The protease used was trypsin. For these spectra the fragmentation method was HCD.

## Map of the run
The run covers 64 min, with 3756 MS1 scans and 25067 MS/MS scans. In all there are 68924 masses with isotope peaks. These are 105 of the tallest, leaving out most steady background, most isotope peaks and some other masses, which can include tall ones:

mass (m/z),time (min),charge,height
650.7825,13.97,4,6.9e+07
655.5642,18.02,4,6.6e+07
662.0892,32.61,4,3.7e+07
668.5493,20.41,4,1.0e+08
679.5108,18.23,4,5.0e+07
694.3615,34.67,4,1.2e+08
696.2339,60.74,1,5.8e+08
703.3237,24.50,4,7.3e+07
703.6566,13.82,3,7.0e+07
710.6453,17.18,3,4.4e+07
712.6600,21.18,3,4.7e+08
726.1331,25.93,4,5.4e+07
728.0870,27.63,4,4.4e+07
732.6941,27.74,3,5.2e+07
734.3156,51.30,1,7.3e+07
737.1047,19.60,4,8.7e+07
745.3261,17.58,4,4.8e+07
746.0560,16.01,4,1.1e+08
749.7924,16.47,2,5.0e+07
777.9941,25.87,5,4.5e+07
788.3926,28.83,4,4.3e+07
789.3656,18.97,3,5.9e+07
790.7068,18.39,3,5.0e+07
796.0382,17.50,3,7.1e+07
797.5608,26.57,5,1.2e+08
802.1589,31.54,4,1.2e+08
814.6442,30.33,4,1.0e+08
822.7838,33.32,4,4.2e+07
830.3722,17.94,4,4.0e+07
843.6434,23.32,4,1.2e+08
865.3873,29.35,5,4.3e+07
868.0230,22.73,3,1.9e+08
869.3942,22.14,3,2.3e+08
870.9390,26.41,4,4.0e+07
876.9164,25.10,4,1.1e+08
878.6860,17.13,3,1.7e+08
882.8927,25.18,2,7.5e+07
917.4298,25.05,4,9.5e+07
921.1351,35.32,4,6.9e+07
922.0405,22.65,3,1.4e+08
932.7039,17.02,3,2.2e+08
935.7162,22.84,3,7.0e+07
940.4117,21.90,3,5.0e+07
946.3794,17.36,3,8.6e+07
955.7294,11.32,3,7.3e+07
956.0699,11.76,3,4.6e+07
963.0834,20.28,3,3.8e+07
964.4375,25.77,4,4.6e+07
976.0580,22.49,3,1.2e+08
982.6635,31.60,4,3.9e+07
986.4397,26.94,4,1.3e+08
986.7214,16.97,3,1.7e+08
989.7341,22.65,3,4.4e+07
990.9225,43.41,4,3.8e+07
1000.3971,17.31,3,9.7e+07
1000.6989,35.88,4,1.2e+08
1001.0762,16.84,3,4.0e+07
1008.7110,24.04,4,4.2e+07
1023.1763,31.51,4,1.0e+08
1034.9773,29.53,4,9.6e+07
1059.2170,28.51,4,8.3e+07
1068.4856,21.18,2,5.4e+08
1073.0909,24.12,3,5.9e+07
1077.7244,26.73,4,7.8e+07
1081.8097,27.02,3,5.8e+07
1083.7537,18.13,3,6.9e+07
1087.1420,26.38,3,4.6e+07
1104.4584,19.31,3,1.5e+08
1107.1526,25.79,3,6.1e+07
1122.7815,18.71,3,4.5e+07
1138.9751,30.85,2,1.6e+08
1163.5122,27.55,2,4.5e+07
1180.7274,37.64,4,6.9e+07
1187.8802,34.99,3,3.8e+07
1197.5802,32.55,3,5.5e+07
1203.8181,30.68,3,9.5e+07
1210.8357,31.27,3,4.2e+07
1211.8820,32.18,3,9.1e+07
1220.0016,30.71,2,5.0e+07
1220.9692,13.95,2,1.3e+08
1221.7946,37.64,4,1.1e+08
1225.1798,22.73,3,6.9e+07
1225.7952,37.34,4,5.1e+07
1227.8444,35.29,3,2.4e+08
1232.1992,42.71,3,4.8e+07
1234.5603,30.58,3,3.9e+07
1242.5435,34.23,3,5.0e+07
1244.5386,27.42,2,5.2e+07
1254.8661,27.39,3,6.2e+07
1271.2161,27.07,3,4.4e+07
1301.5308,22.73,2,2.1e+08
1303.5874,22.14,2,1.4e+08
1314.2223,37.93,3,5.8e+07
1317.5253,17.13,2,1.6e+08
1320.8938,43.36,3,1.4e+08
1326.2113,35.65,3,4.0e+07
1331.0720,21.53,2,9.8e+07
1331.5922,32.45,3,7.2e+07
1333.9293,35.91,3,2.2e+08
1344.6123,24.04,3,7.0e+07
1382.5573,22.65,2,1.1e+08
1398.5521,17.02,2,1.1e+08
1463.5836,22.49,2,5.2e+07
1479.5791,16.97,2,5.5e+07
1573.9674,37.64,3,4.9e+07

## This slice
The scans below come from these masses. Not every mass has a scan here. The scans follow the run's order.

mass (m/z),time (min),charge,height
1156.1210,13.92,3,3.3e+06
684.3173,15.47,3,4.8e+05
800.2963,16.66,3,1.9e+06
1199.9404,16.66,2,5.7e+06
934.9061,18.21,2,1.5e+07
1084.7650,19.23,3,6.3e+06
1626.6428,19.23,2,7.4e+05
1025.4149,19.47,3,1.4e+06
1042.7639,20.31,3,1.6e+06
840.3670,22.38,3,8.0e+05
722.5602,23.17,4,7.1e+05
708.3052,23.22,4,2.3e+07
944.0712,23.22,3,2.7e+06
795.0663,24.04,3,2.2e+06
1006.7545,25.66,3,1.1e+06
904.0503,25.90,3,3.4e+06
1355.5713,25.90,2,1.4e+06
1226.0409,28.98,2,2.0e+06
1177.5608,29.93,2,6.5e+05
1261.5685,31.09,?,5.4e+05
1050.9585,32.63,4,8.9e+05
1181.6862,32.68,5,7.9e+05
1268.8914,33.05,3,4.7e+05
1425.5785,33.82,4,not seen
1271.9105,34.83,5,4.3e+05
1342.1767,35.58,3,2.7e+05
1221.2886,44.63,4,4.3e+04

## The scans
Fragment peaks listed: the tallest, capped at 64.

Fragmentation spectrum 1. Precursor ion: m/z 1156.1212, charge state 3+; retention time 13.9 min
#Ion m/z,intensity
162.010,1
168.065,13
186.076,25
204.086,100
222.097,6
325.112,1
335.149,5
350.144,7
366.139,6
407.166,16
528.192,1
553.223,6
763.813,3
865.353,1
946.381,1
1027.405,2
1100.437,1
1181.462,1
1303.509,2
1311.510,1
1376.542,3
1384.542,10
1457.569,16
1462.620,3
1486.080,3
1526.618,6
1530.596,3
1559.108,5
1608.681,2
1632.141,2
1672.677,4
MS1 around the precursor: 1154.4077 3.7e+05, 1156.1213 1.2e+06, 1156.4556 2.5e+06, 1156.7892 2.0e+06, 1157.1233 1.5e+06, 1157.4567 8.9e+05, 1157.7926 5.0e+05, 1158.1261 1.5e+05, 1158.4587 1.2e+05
Interpretation: not identified

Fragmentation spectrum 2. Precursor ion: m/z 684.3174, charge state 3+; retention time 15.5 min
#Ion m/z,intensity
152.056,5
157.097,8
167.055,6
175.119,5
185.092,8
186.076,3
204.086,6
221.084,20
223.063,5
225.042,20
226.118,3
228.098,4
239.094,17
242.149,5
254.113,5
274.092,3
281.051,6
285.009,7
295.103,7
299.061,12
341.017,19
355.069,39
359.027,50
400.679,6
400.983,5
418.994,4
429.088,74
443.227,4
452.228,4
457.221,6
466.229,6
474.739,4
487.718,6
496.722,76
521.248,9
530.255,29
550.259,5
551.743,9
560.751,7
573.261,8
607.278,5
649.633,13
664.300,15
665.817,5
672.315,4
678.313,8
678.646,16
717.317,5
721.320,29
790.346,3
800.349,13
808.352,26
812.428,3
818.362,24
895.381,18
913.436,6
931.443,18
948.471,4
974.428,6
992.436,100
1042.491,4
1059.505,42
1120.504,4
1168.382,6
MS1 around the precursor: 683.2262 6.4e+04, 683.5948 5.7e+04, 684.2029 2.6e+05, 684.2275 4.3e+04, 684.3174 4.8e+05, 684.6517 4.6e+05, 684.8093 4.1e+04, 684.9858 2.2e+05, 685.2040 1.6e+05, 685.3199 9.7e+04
Interpretation: KDGSGGASGTLQPSSGGGSSNSR (confident)
Labelled peaks: {"y11": 992.44, "y11 2+": 496.72, "b12": 1059.51, "y8": 721.32, "b12 2+": 530.26, "y9": 808.35, "b10": 818.36, "y10": 895.38, "b11": 931.44, "precursor-NH3 3+": 678.65, "y7": 664.30, "b10-H2O": 800.35, "b12-H2O 2+": 521.25, "y12-H2O 2+": 551.74, "precursor-H2O 3+": 678.31, "internal PS-CO": 157.10, "b7": 573.26, "internal PS": 185.09, "y12 2+": 560.75, "b10-H2O 2+": 400.68, "b11-H2O 2+": 457.22, "b11 2+": 466.23, "y11-H2O 2+": 487.72, "y11-H2O": 974.43, "b11-H2O": 913.44, "y6": 607.28, "b9": 717.32, "b15 2+": 665.82, "y5": 550.26, "internal LQ": 242.15, "y1": 175.12, "y12": 1120.50, "b2-H2O": 226.12, "y9-H2O": 790.35}

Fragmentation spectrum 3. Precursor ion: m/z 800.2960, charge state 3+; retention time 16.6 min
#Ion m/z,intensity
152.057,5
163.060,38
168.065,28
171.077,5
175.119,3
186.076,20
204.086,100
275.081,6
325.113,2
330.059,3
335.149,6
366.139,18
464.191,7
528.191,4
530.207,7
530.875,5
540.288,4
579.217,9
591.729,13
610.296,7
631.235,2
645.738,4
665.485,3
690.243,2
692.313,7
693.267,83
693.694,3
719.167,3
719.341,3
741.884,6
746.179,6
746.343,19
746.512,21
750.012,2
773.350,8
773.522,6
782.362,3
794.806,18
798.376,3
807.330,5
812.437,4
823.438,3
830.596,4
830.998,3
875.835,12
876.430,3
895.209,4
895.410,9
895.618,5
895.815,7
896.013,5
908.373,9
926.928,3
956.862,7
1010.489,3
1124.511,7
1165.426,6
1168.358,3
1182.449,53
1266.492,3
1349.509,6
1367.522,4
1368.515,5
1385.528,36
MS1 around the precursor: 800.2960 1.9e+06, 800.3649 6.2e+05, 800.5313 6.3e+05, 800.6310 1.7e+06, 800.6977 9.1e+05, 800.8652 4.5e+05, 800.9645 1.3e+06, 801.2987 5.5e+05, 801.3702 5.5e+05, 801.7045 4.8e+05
Interpretation: N[Glycan:HexNAc2Hex5]C[Carbamidomethyl]TDIDEC[Carbamidomethyl]R (fairly confident)
Labelled peaks: {"ox HexNAc": 204.09, "Y1 2+": 693.27, "Y0": 1182.45, "Y1": 1385.53, "ox HexNAc-2H2O": 168.07, "ox HexNAc-H2O": 186.08, "Y2 2+": 794.81, "ox HexHexNAc": 366.14, "Y0 2+": 591.73, "Y3 2+": 875.84, "y7": 908.37, "y4": 579.22, "Y4 2+": 956.86, "y3": 464.19, "Y2 3+": 530.21, "y2": 335.15, "b2": 275.08, "y6": 807.33, "ox Hex2HexNAc": 528.19, "y1": 175.12}

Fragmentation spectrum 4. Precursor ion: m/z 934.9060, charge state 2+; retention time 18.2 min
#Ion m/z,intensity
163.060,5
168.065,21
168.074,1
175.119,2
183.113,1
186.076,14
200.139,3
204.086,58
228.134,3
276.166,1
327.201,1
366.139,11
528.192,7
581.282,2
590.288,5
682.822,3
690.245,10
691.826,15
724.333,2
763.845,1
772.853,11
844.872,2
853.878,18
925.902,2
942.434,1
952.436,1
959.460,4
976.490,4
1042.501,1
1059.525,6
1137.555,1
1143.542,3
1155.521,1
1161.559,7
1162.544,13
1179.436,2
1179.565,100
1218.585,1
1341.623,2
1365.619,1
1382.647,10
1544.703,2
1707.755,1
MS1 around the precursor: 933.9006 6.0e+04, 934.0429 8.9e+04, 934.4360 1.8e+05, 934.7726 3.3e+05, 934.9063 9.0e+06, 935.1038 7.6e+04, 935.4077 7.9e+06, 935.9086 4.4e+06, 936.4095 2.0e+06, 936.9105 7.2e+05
Interpretation: QVVEN[Glycan:HexNAc2Hex3]MTR (fairly confident)
Labelled peaks: {"Y1": 1179.57, "ox HexNAc": 204.09, "ox HexNAc-2H2O": 168.07, "Y4 2+": 853.88, "Y2 2+": 691.83, "ox HexNAc-H2O": 186.08, "ox HexHexNAc": 366.14, "Y3 2+": 772.85, "Y2": 1382.65, "ox Hex2HexNAc": 528.19, "Y1 2+": 590.29, "Y0": 976.49, "b2": 228.13, "a2": 200.14, "Y3": 1544.70, "y1": 175.12, "y2": 276.17, "b3": 327.20}

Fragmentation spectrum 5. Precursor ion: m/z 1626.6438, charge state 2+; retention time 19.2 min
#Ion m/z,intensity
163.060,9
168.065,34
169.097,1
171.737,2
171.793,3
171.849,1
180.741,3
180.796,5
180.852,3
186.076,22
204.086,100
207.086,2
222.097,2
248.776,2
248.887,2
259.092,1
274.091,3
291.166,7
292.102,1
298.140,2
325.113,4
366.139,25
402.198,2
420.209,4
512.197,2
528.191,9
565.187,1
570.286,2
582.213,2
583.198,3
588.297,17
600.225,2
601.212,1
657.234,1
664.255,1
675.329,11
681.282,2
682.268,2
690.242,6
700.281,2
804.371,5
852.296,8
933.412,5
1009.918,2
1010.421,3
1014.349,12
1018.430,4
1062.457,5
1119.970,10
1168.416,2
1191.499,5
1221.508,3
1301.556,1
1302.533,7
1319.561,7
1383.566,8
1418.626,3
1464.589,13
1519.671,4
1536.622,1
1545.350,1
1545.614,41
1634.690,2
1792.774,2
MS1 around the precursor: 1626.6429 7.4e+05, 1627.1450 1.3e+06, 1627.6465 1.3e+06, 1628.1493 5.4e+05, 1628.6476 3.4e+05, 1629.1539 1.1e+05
Interpretation: ENGTDTVQEEEESPAEGSK plus an N-glycan near 1216 Da; its composition is open (fairly confident)
Labelled peaks: {"ox HexNAc": 204.09, "b14": 1545.61, "ox HexNAc-2H2O": 168.07, "ox HexHexNAc": 366.14, "ox HexNAc-H2O": 186.08, "y6": 588.30, "Y5 2+": 1464.59, "y7": 675.33, "Y1 2+": 1119.97, "ox Hex2HexNAc": 528.19, "Y4 2+": 1383.57, "y12": 1319.56, "y3": 291.17, "y12-NH3": 1302.53, "y11": 1191.50, "y10": 1062.46, "y8": 804.37, "y9": 933.41, "Y0 2+": 1018.43, "y14": 1519.67, "y4": 420.21, "Y2 2+": 1221.51, "y13": 1418.63, "internal PAE": 298.14, "b6-H2O": 600.23, "y17": 1792.77, "y15": 1634.69, "y6-H2O": 570.29, "y4-H2O": 402.20, "b7-NH3": 700.28, "b6-NH3": 601.21, "internal EE": 259.09, "y12-H2O": 1301.56, "internal PA": 169.10}

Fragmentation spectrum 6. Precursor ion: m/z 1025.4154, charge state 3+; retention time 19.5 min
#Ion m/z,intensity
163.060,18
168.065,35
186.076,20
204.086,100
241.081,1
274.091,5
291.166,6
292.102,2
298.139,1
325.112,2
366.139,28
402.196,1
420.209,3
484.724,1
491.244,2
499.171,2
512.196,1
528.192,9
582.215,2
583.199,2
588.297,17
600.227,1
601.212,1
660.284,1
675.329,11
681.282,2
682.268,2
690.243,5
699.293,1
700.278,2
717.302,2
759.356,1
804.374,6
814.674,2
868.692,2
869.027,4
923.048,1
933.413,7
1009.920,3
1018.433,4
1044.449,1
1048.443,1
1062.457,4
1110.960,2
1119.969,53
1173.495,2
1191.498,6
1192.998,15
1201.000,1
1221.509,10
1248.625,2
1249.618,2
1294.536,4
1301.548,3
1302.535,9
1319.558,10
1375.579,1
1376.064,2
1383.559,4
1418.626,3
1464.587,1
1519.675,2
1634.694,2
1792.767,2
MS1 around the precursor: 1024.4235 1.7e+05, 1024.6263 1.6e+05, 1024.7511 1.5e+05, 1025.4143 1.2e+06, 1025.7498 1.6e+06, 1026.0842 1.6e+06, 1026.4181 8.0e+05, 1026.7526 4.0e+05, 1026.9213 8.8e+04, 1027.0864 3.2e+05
Interpretation: ENGTDTVQEEEESPAEGSK plus an N-glycan near 1038 Da; its composition is open (fairly confident)
Labelled peaks: {"ox HexNAc": 204.09, "Y1 2+": 1119.97, "ox HexNAc-2H2O": 168.07, "ox HexHexNAc": 366.14, "ox HexNAc-H2O": 186.08, "y6": 588.30, "Y1+Fuc 2+": 1193.00, "y7": 675.33, "Y2 2+": 1221.51, "y12": 1319.56, "y12-NH3": 1302.54, "ox Hex2HexNAc": 528.19, "y9": 933.41, "y3": 291.17, "y11": 1191.50, "y8": 804.37, "Y0 2+": 1018.43, "y10": 1062.46, "Y2+Fuc 2+": 1294.54, "Y4 2+": 1383.56, "Y3 3+ 13C": 869.03, "y4": 420.21, "y13": 1418.63, "y12-H2O": 1301.55, "b7-NH3": 700.28, "y15": 1634.69, "b7": 717.30, "Y3 3+": 868.69, "y17": 1792.77, "y14": 1519.68, "Y2 3+": 814.67, "y11-H2O": 1173.50, "y5": 491.24, "b7-H2O": 699.29, "y12 2+": 660.28, "Y5 2+": 1464.59, "b6-H2O": 600.23, "ox HexHexNAcFuc": 512.20, "internal PAE": 298.14, "y10-H2O": 1044.45, "y4-H2O": 402.20, "b6-NH3": 601.21}

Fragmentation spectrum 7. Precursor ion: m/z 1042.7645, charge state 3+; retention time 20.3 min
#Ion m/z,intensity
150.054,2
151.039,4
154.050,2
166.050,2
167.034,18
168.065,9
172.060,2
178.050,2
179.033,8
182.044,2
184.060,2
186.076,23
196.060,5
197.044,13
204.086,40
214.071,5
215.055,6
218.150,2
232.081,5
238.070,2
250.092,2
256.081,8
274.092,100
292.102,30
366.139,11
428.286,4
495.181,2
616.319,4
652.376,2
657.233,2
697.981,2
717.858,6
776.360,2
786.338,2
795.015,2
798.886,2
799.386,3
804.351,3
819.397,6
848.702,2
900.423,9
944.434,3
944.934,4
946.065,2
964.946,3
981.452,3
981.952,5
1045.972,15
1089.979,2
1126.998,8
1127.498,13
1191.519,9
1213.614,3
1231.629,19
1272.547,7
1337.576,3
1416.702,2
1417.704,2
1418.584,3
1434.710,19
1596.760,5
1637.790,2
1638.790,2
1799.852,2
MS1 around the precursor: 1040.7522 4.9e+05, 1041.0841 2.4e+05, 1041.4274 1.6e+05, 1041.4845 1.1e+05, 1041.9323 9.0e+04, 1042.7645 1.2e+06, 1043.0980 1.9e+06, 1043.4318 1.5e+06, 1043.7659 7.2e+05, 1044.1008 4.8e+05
Interpretation: unknown

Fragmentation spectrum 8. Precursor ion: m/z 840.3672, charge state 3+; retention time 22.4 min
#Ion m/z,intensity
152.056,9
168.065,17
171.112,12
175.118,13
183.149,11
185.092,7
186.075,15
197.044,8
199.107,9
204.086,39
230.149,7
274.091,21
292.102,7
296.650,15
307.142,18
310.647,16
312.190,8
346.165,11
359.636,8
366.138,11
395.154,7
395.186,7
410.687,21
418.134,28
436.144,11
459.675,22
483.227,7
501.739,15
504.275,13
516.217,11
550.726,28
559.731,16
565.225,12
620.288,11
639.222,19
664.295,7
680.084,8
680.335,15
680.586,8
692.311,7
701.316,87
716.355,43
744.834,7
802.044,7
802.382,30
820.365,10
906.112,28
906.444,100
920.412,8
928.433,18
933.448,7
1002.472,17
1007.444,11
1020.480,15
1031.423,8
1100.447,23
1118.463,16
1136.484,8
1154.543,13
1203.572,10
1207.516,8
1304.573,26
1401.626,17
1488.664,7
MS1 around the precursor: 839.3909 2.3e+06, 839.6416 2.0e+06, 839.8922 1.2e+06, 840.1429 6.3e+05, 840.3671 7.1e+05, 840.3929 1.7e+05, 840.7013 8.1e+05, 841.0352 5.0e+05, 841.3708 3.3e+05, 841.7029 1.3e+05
Interpretation: REQS[Phospho]HAEISPPAESGQAVEEC[Carbamidomethyl]K (fairly confident)
Labelled peaks: {"y13 2+": 701.32, "b9-H2O 2+": 550.73, "y12": 1304.57, "b9-H2O": 1100.45, "b7 2+": 459.68, "b7-H3PO4 2+": 410.69, "y2": 307.14, "y13": 1401.63, "b5-H3PO4 2+": 310.65, "b9 2+": 559.73, "b9": 1118.46, "b9-H3PO4": 1020.48, "y4": 565.23, "internal AV": 171.11, "b5-H3PO4": 620.29, "b8 2+": 516.22, "y9": 1007.44, "b6-H3PO4 2+": 346.17, "b7-H3PO4": 820.37, "b5 2+": 359.64, "y8": 920.41, "y10": 1136.48, "y11": 1207.52, "b8": 1031.42, "b4-H3PO4": 483.23, "internal SP": 185.09, "y5": 664.30, "y14": 1488.66, "b12 2+": 692.31, "b6 2+": 395.15, "y14 2+": 744.83, "b8-H3PO4": 933.45}

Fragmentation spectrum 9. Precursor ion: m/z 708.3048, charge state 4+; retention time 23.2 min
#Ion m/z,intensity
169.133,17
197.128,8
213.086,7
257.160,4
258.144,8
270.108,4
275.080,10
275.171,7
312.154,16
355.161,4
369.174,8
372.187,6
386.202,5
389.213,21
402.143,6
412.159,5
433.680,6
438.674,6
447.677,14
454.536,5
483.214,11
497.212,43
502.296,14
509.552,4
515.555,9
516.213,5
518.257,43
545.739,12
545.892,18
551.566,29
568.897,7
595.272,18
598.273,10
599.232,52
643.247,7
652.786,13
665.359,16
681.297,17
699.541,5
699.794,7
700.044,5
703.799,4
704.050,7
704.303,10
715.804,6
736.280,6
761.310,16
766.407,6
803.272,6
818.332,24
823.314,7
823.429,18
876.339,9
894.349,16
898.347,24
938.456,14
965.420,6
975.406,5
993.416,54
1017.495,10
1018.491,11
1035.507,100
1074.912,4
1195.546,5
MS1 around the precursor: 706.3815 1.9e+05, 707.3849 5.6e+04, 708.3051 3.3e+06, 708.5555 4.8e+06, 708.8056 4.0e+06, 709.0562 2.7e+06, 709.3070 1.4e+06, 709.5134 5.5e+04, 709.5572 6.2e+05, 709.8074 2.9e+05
Interpretation: ATEC[Carbamidomethyl]HHSAVPVDGC[Carbamidomethyl]NC[Carbamidomethyl]PDGTYLNQK (confident)
Labelled peaks: {"y9": 1035.51, "b9": 993.42, "y9 2+": 518.26, "b9 2+": 497.21, "b16 2+": 898.35, "b15 2+": 818.33, "y3": 389.21, "y7": 823.43, "b11 2+": 595.27, "b15 3+": 545.89, "b13 2+": 681.30, "internal VP-CO": 169.13, "b14 2+": 761.31, "internal PVD": 312.15, "b8": 894.35, "y5": 665.36, "y8": 938.46, "y4": 502.30, "b8 2+": 447.68, "b12 2+": 652.79, "b10 2+": 545.74, "y9-H2O 13C": 1018.49, "y10 2+": 598.27, "precursor-NH3 4+ 13C": 704.30, "internal C[Carbamidomethyl]N": 275.08, "y9-H2O": 1017.50, "b8-H2O": 876.34, "internal PVDG": 369.17, "y2-NH3": 258.14, "internal VP": 197.13, "internal PVDGC[Carbamidomethyl]N": 643.25, "b7": 823.31, "y2": 275.17, "internal PD": 213.09, "precursor-NH3 4+": 704.05, "b6": 736.28, "y3-NH3": 372.19, "b8-H2O 2+": 438.67, "y6": 766.41, "a9": 965.42, "b7 2+": 412.16, "b13 3+": 454.54, "y10": 1195.55, "b9-H2O": 975.41, "internal PDG": 270.11, "b20-NH3 2+": 1074.91, "y2-H2O": 257.16, "precursor-H2O 4+": 703.80}

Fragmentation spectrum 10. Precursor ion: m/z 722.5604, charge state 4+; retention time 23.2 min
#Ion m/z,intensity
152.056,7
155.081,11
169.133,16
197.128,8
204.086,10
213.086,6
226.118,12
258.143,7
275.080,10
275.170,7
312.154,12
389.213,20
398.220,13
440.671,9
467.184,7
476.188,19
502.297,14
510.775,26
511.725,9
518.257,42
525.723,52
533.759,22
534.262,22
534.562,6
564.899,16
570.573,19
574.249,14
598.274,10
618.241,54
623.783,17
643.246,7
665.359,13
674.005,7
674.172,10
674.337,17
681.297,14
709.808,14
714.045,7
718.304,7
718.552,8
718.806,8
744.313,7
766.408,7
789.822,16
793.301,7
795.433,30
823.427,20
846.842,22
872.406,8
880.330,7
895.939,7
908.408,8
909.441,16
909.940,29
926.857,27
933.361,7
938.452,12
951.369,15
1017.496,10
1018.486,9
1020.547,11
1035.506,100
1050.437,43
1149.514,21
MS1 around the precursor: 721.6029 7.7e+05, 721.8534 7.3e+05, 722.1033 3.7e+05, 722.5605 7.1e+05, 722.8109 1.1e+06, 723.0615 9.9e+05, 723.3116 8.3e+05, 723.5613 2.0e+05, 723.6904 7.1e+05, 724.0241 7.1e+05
Interpretation: ATEC[Carbamidomethyl]H[Carbamidomethyl]HSAVPVDGC[Carbamidomethyl]NC[Carbamidomethyl]PDGTYLNQK (doubtful); ATEC[Carbamidomethyl]HH[Carbamidomethyl]SAVPVDGC[Carbamidomethyl]NC[Carbamidomethyl]PDGTYLNQK (doubtful); ATE[Carbamidomethyl]C[Carbamidomethyl]HHSAVPVDGC[Carbamidomethyl]NC[Carbamidomethyl]PDGTYLNQK (doubtful)
The fragments leave the site open.
Labelled peaks for the first candidate: {"y9": 1035.51, "b16 3+": 618.24, "b9 2+": 525.72, "b9": 1050.44, "y9 2+": 518.26, "b16 2+": 926.86, "b15 2+": 846.84, "y3": 389.21, "y7": 823.43, "b8 2+": 476.19, "b11 2+": 623.78, "b14 2+": 789.82, "internal VP-CO": 169.13, "b15 3+": 564.90, "b8": 951.37, "b12 2+": 681.30, "y4": 502.30, "b10 2+": 574.25, "b13 2+": 709.81, "y5": 665.36, "y8": 938.45, "internal PVD": 312.15, "b2-H2O": 155.08, "internal C[Carbamidomethyl]N": 275.08, "y9-H2O": 1017.50, "y10 2+": 598.27, "y9-NH3": 1018.49, "b7 2+": 440.67, "precursor-NH3 4+ 13C2": 718.81, "internal VP": 197.13, "precursor-NH3 4+ 13C": 718.55, "b8-H2O 2+": 467.18, "b8-H2O": 933.36, "y2": 275.17, "y2-NH3": 258.14, "precursor-NH3 4+": 718.30, "b6": 793.30, "y6": 766.41, "b7": 880.33, "internal PVDGC[Carbamidomethyl]N": 643.25, "internal PD": 213.09}

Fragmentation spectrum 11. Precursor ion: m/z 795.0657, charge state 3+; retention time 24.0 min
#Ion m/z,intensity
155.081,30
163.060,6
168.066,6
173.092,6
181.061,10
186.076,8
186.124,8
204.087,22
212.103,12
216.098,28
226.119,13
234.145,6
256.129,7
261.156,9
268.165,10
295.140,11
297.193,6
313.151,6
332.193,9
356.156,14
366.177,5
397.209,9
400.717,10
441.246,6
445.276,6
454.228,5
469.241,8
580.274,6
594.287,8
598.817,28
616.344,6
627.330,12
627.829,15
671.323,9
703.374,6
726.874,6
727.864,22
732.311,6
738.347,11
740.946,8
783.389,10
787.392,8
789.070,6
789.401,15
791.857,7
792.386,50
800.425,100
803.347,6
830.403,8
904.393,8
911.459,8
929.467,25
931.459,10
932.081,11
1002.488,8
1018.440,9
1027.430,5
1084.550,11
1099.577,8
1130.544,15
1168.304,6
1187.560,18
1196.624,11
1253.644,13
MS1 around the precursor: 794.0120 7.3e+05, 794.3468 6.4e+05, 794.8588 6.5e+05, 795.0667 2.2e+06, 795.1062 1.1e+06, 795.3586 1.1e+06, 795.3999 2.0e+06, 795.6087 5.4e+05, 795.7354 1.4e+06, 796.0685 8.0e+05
Interpretation: SQGDASK[Carbamidomethyl]VTAQGPGLEPSGNIANK (tentative); SQGD[Carbamidomethyl]ASKVTAQGPGLEPSGNIANK (doubtful)
The fragments leave the site open.
Labelled peaks for the first candidate: {"y8": 800.43, "b16 2+": 792.39, "internal GP": 155.08, "y12 2+": 598.82, "b2": 216.10, "y9": 929.47, "b15 2+": 727.86, "b12": 1187.56, "b11": 1130.54, "precursor-H2O 3+ 13C": 789.40, "y13 2+ 13C": 627.83, "internal PSGN": 356.16, "y13": 1253.64, "internal GPG": 212.10, "y13 2+": 627.33, "y12": 1196.62, "y22 2+": 1084.55, "y8 2+": 400.72, "internal PGL": 268.17, "b14 2+": 671.32, "y2": 261.16, "y3": 332.19, "internal PGLE": 397.21, "b8": 830.40, "b10": 1002.49, "internal PSGNI": 469.24, "y9-H2O": 911.46, "y11": 1099.58, "b12 2+": 594.29, "y7": 703.37, "precursor-H2O 3+": 789.07, "y4": 445.28, "y15 2+": 726.87, "internal TA": 173.09, "y6": 616.34}

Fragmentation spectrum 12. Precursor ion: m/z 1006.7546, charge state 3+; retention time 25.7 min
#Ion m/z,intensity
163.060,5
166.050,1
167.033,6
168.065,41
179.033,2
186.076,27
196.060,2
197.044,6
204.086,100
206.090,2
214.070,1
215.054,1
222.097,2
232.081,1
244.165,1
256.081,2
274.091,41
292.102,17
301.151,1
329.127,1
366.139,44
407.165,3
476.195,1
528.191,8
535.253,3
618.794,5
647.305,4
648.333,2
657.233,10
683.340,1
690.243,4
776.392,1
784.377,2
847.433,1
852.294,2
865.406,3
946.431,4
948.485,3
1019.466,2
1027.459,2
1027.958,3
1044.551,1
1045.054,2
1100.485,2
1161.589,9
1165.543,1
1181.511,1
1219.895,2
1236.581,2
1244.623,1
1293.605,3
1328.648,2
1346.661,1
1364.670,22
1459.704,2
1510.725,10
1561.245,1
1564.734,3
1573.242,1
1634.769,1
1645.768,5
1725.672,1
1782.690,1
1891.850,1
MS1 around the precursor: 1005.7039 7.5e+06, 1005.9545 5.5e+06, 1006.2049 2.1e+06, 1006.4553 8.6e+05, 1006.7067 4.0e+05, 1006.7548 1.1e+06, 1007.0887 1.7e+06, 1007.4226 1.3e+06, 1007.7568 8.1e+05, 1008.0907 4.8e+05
Interpretation: N[Glycan:HexNAc3Hex5Fuc1NeuAc1]VTAQIC[Carbamidomethyl]IDK (fairly confident)
Labelled peaks: {"ox HexNAc": 204.09, "ox HexHexNAc": 366.14, "ox HexNAc-2H2O": 168.07, "ox NeuAc-H2O": 274.09, "ox HexNAc-H2O": 186.08, "Y1": 1364.67, "ox NeuAc": 292.10, "Y1+Fuc": 1510.73, "ox HexHexNAcNeuAc": 657.23, "Y0": 1161.59, "ox Hex2HexNAc": 528.19, "Y4 2+": 946.43, "y4": 535.25, "Y5 2+ 13C": 1027.96, "y8": 948.49, "Y3 2+": 865.41, "Y2 2+": 784.38, "Y5 2+": 1027.46, "y5": 648.33, "y6": 776.39, "Y4": 1891.85, "internal TAQ": 301.15, "y7": 847.43}

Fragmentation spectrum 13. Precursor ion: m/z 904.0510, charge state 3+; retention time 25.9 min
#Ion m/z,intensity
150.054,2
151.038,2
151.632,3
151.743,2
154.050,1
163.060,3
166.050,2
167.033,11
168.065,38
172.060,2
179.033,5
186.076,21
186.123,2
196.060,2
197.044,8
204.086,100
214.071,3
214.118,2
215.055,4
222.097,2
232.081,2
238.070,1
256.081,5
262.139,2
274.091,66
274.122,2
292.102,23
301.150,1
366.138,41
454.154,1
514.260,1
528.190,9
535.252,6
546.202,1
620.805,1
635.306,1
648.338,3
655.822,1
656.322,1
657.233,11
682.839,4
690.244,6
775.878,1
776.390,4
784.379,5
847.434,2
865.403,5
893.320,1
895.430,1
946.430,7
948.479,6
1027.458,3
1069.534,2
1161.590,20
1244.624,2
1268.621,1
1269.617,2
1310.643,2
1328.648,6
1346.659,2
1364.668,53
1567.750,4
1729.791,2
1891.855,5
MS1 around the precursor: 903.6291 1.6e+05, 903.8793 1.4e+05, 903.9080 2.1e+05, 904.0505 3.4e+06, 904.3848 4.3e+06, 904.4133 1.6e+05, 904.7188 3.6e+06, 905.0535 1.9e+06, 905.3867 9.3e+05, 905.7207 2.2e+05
Interpretation: N[Glycan:HexNAc3Hex4NeuAc1]VTAQIC[Carbamidomethyl]IDK (fairly confident)
Labelled peaks: {"ox HexNAc": 204.09, "ox NeuAc-H2O": 274.09, "Y1": 1364.67, "ox HexHexNAc": 366.14, "ox HexNAc-2H2O": 168.07, "ox NeuAc": 292.10, "ox HexNAc-H2O": 186.08, "Y0": 1161.59, "ox HexHexNAcNeuAc": 657.23, "ox Hex2HexNAc": 528.19, "Y4 2+": 946.43, "y8": 948.48, "y4": 535.25, "Y2 2+": 784.38, "Y4": 1891.86, "Y3 2+": 865.40, "Y2": 1567.75, "y6": 776.39, "Y1 2+": 682.84, "y5": 648.34, "Y5 2+": 1027.46, "Y3": 1729.79, "b2": 214.12, "y7": 847.43, "a2": 186.12, "y2": 262.14, "internal IC[Carbamidomethyl]": 274.12, "internal TAQ": 301.15, "b5": 514.26}

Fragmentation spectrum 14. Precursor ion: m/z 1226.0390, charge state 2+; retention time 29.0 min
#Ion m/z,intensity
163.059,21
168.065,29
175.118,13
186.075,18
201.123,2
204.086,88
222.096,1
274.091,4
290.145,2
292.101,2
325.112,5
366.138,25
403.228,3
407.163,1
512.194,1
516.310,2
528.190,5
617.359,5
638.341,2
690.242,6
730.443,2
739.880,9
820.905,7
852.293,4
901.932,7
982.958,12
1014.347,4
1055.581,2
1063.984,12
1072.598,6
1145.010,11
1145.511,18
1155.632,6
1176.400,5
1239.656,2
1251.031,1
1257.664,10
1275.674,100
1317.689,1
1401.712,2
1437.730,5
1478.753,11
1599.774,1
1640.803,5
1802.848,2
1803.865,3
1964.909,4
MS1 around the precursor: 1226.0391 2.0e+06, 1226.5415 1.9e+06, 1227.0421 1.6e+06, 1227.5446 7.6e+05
Interpretation: EVNITIIDR carrying about 1378 Da of N-glycan of unsettled composition (fairly confident)
Labelled peaks: {"Y1": 1275.67, "ox HexNAc": 204.09, "ox HexNAc-2H2O": 168.07, "ox HexHexNAc": 366.14, "ox HexNAc-H2O": 186.08, "y1": 175.12, "Y5 2+": 982.96, "Y2": 1478.75, "Y2 2+": 739.88, "Y4 2+": 901.93, "Y3 2+": 820.91, "Y0": 1072.60, "Y3": 1640.80, "ox Hex2HexNAc": 528.19, "y5": 617.36, "Y5": 1964.91, "y3": 403.23, "Y4 13C": 1803.87, "Y1 2+": 638.34, "Y4": 1802.85, "y6": 730.44, "y2": 290.15, "y4": 516.31, "a2": 201.12}

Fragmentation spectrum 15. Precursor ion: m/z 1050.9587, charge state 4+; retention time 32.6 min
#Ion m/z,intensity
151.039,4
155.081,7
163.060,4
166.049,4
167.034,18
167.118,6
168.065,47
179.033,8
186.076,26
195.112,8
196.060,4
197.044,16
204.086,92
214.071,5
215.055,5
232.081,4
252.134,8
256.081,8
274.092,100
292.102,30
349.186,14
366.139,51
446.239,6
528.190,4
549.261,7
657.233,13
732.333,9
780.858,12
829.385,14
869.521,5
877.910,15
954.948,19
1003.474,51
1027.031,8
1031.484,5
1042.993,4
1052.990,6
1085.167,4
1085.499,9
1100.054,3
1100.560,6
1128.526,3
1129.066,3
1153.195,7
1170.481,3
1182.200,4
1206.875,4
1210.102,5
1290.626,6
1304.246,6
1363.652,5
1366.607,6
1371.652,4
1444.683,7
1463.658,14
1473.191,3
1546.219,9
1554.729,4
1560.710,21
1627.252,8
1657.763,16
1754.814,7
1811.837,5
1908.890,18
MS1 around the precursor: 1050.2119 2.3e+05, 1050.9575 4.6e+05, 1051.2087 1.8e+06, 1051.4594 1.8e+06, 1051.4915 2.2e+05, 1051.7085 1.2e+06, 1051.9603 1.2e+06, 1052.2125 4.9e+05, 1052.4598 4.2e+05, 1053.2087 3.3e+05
Interpretation: no reliable match

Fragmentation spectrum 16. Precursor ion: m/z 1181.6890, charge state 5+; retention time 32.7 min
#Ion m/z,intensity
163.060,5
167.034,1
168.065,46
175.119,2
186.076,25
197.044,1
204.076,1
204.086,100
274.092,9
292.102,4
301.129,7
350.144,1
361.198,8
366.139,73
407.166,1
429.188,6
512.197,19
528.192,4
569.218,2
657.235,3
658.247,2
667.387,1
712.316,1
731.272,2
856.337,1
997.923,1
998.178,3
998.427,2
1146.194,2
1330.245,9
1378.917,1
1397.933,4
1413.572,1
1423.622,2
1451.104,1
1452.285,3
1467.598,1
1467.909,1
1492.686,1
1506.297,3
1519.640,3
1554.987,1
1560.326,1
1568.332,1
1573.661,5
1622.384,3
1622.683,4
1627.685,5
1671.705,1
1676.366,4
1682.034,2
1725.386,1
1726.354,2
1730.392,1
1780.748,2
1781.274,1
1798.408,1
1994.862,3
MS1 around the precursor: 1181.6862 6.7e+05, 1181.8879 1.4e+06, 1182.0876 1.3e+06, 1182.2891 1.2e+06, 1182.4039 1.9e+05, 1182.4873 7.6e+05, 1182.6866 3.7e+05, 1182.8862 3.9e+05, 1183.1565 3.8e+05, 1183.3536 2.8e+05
Interpretation: none found

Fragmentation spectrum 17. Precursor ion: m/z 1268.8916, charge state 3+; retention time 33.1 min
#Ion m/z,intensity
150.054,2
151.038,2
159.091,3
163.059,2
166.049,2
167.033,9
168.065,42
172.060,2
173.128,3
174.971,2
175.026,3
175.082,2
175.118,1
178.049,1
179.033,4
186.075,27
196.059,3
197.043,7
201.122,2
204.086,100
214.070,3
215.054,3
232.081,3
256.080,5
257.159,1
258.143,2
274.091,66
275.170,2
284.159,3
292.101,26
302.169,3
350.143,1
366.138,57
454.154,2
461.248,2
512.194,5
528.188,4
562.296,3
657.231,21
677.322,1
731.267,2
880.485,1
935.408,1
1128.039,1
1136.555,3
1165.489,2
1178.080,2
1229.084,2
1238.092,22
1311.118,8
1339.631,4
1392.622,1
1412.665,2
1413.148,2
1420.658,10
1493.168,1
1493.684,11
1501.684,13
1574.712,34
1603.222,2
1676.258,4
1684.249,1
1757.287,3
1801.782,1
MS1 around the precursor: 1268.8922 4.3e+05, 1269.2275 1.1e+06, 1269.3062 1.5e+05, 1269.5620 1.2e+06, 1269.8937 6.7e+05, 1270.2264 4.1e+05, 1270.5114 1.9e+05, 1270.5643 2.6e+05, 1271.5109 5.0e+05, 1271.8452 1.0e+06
Interpretation: SITVTLGAHN[Glycan:HexNAc3Hex3Fuc1NeuAc1]ITEEEDTWQK (fairly confident)
Labelled peaks: {"ox HexNAc": 204.09, "ox NeuAc-H2O": 274.09, "ox HexHexNAc": 366.14, "ox HexNAc-2H2O": 168.07, "ox HexNAc-H2O": 186.08, "ox NeuAc": 292.10, "Y1 2+": 1238.09, "ox HexHexNAcNeuAc": 657.23, "Y4 2+": 1501.68, "Y3 2+": 1420.66, "Y1+Fuc 2+": 1311.12, "ox HexHexNAcFuc": 512.19, "ox Hex2HexNAc": 528.19, "Y2 2+": 1339.63, "a2": 173.13, "Y0 2+": 1136.56, "b3-H2O": 284.16, "y4": 562.30, "b3": 302.17, "imm(W)": 159.09, "Y2+Fuc 2+": 1412.67, "b2": 201.12, "y9": 1165.49, "y2-NH3": 258.14, "y2": 275.17, "y3": 461.25, "y5": 677.32, "y7": 935.41, "y2-H2O": 257.16, "b9": 880.49, "y11": 1392.62}

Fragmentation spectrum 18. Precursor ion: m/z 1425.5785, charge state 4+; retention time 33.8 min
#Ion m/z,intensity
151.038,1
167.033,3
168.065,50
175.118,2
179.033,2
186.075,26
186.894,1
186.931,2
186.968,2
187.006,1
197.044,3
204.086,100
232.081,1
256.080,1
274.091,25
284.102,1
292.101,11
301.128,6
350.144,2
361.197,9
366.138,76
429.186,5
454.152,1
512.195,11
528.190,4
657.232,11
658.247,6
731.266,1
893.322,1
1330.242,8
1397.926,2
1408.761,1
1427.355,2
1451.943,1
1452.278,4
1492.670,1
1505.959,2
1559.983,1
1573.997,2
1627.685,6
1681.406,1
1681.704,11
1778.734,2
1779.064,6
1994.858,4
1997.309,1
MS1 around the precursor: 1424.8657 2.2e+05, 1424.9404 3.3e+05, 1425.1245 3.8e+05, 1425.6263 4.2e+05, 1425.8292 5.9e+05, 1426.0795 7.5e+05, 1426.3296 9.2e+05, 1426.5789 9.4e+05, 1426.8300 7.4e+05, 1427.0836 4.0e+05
Interpretation: no reliable match

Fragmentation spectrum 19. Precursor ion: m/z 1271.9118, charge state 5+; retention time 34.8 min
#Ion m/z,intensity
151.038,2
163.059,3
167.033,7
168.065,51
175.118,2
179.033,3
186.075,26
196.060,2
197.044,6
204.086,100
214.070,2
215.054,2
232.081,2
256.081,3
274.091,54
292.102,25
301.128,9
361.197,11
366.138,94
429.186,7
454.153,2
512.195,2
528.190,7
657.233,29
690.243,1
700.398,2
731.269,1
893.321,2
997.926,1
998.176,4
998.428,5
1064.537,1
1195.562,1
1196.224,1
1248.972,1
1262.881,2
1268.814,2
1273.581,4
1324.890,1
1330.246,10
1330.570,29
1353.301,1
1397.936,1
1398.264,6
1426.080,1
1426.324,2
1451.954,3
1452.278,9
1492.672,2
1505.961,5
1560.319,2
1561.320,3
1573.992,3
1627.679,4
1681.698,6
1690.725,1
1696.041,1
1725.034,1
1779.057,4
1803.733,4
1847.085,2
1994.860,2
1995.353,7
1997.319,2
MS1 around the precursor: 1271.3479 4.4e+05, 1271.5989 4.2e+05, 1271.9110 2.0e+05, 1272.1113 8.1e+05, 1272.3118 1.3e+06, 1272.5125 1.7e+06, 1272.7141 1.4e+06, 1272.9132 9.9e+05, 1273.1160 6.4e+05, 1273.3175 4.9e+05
Interpretation: not identified

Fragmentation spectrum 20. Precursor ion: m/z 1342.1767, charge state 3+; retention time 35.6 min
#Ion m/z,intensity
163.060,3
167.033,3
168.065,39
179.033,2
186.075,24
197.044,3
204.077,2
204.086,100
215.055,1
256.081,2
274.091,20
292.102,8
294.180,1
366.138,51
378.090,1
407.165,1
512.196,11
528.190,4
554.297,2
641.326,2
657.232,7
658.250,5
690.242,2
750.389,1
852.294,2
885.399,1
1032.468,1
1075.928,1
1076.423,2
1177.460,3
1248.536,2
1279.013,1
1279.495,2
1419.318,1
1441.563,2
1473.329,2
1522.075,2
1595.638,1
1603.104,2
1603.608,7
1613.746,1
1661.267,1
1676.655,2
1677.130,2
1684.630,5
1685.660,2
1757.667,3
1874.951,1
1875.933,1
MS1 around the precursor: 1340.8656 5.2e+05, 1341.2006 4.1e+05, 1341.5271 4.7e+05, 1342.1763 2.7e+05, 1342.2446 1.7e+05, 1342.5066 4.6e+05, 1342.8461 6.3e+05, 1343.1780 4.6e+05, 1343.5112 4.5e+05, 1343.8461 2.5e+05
Interpretation: C[Carbamidomethyl]C[Carbamidomethyl]GFTNYTDFEDSPYFK plus an N-glycan near 1874 Da; its composition is open (fairly confident)
Labelled peaks: {"ox HexNAc": 204.09, "ox HexHexNAc": 366.14, "ox HexNAc-2H2O": 168.07, "ox HexNAc-H2O": 186.08, "ox HexHexNAcFuc": 512.20, "ox Hex2HexNAc": 528.19, "Y1 2+": 1177.46, "y4": 554.30, "Y0 2+ 13C": 1076.42, "y5": 641.33, "Y5 2+": 1522.08, "y10": 1248.54, "b3": 378.09, "y2": 294.18, "Y2 2+": 1279.01, "y8": 1032.47, "Y0 2+": 1075.93, "y7": 885.40}

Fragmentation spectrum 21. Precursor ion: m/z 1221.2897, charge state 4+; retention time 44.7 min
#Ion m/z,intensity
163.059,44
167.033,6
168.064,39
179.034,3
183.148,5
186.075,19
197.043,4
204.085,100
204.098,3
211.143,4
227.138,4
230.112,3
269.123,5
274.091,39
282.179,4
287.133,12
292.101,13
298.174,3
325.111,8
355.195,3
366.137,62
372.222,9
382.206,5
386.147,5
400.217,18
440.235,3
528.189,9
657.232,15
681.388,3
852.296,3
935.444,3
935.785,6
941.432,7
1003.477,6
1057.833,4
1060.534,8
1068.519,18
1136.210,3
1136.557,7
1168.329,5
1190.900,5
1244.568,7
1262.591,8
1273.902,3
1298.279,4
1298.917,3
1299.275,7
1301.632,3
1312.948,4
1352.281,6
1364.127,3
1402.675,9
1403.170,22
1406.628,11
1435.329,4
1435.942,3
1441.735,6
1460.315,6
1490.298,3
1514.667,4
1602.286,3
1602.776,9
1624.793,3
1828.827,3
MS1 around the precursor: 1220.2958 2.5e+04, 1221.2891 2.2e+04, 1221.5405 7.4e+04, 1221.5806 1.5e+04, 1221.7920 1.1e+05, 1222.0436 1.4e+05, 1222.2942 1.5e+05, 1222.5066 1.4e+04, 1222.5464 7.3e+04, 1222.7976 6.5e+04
Interpretation: SAAGLPIAPC[Carbamidomethyl]GAIANSLFNDSFSLWHQR with an N-glycan of about 1882 Da, composition not settled (fairly confident)
Labelled peaks: {"ox HexNAc": 204.09, "ox HexHexNAc": 366.14, "ox HexNAc-2H2O": 168.06, "ox NeuAc-H2O": 274.09, "ox HexNAc-H2O": 186.08, "Y1 3+": 1068.52, "b5": 400.22, "ox HexHexNAcNeuAc": 657.23, "ox NeuAc": 292.10, "b4": 287.13, "a5": 372.22, "Y1 2+ 13C": 1602.78, "ox Hex2HexNAc": 528.19, "y8": 1060.53, "b4-H2O": 269.12, "internal APC[Carbamidomethyl]G": 386.15, "b5-H2O": 382.21, "internal LP-CO": 183.15, "internal LP": 211.14, "internal PIA": 282.18, "Y5 3+": 1298.28, "Y1 2+": 1602.29, "b8": 681.39, "y3": 440.24, "b3": 230.11, "Y2 3+": 1136.21}

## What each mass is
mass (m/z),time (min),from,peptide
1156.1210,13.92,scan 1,unassigned
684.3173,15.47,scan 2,KDGSGGASGTLQPSSGGGSSNSR
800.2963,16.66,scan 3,N[Glycan:HexNAc2Hex5]C[Carbamidomethyl]TDIDEC[Carbamidomethyl]R
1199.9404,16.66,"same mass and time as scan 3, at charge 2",N[Glycan:HexNAc2Hex5]C[Carbamidomethyl]TDIDEC[Carbamidomethyl]R
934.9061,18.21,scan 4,QVVEN[Glycan:HexNAc2Hex3]MTR
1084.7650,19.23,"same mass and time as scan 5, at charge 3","ENGTDTVQEEEESPAEGSK, glycosylated (about 1216 Da of glycan, composition uncertain)"
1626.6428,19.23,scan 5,"ENGTDTVQEEEESPAEGSK, glycosylated (about 1216 Da of glycan, composition uncertain)"
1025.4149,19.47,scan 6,"ENGTDTVQEEEESPAEGSK, glycosylated (about 1038 Da of glycan, composition uncertain)"
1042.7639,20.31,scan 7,unassigned
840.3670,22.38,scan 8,REQS[Phospho]HAEISPPAESGQAVEEC[Carbamidomethyl]K
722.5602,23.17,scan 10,ATEC[Carbamidomethyl]H[Carbamidomethyl]HSAVPVDGC[Carbamidomethyl]NC[Carbamidomethyl]PDGTYLNQK (only a guess)
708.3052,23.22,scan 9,ATEC[Carbamidomethyl]HHSAVPVDGC[Carbamidomethyl]NC[Carbamidomethyl]PDGTYLNQK
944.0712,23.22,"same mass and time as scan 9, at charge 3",ATEC[Carbamidomethyl]HHSAVPVDGC[Carbamidomethyl]NC[Carbamidomethyl]PDGTYLNQK
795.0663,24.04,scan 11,SQGDASK[Carbamidomethyl]VTAQGPGLEPSGNIANK (uncertain)
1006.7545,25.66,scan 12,N[Glycan:HexNAc3Hex5Fuc1NeuAc1]VTAQIC[Carbamidomethyl]IDK
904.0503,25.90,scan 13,N[Glycan:HexNAc3Hex4NeuAc1]VTAQIC[Carbamidomethyl]IDK
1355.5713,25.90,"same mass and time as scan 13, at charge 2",N[Glycan:HexNAc3Hex4NeuAc1]VTAQIC[Carbamidomethyl]IDK
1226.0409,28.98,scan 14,EVNITIIDR carrying about 1378 Da of N-glycan of unsettled composition
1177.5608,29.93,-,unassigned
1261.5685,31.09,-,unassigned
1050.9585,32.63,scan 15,unassigned
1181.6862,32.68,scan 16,unassigned
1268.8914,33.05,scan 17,SITVTLGAHN[Glycan:HexNAc3Hex3Fuc1NeuAc1]ITEEEDTWQK
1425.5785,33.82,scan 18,unassigned
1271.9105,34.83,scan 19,unassigned
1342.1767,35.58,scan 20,C[Carbamidomethyl]C[Carbamidomethyl]GFTNYTDFEDSPYFK plus an N-glycan near 1874 Da; its composition is open
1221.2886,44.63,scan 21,SAAGLPIAPC[Carbamidomethyl]GAIANSLFNDSFSLWHQR plus an N-glycan near 1882 Da; its composition is open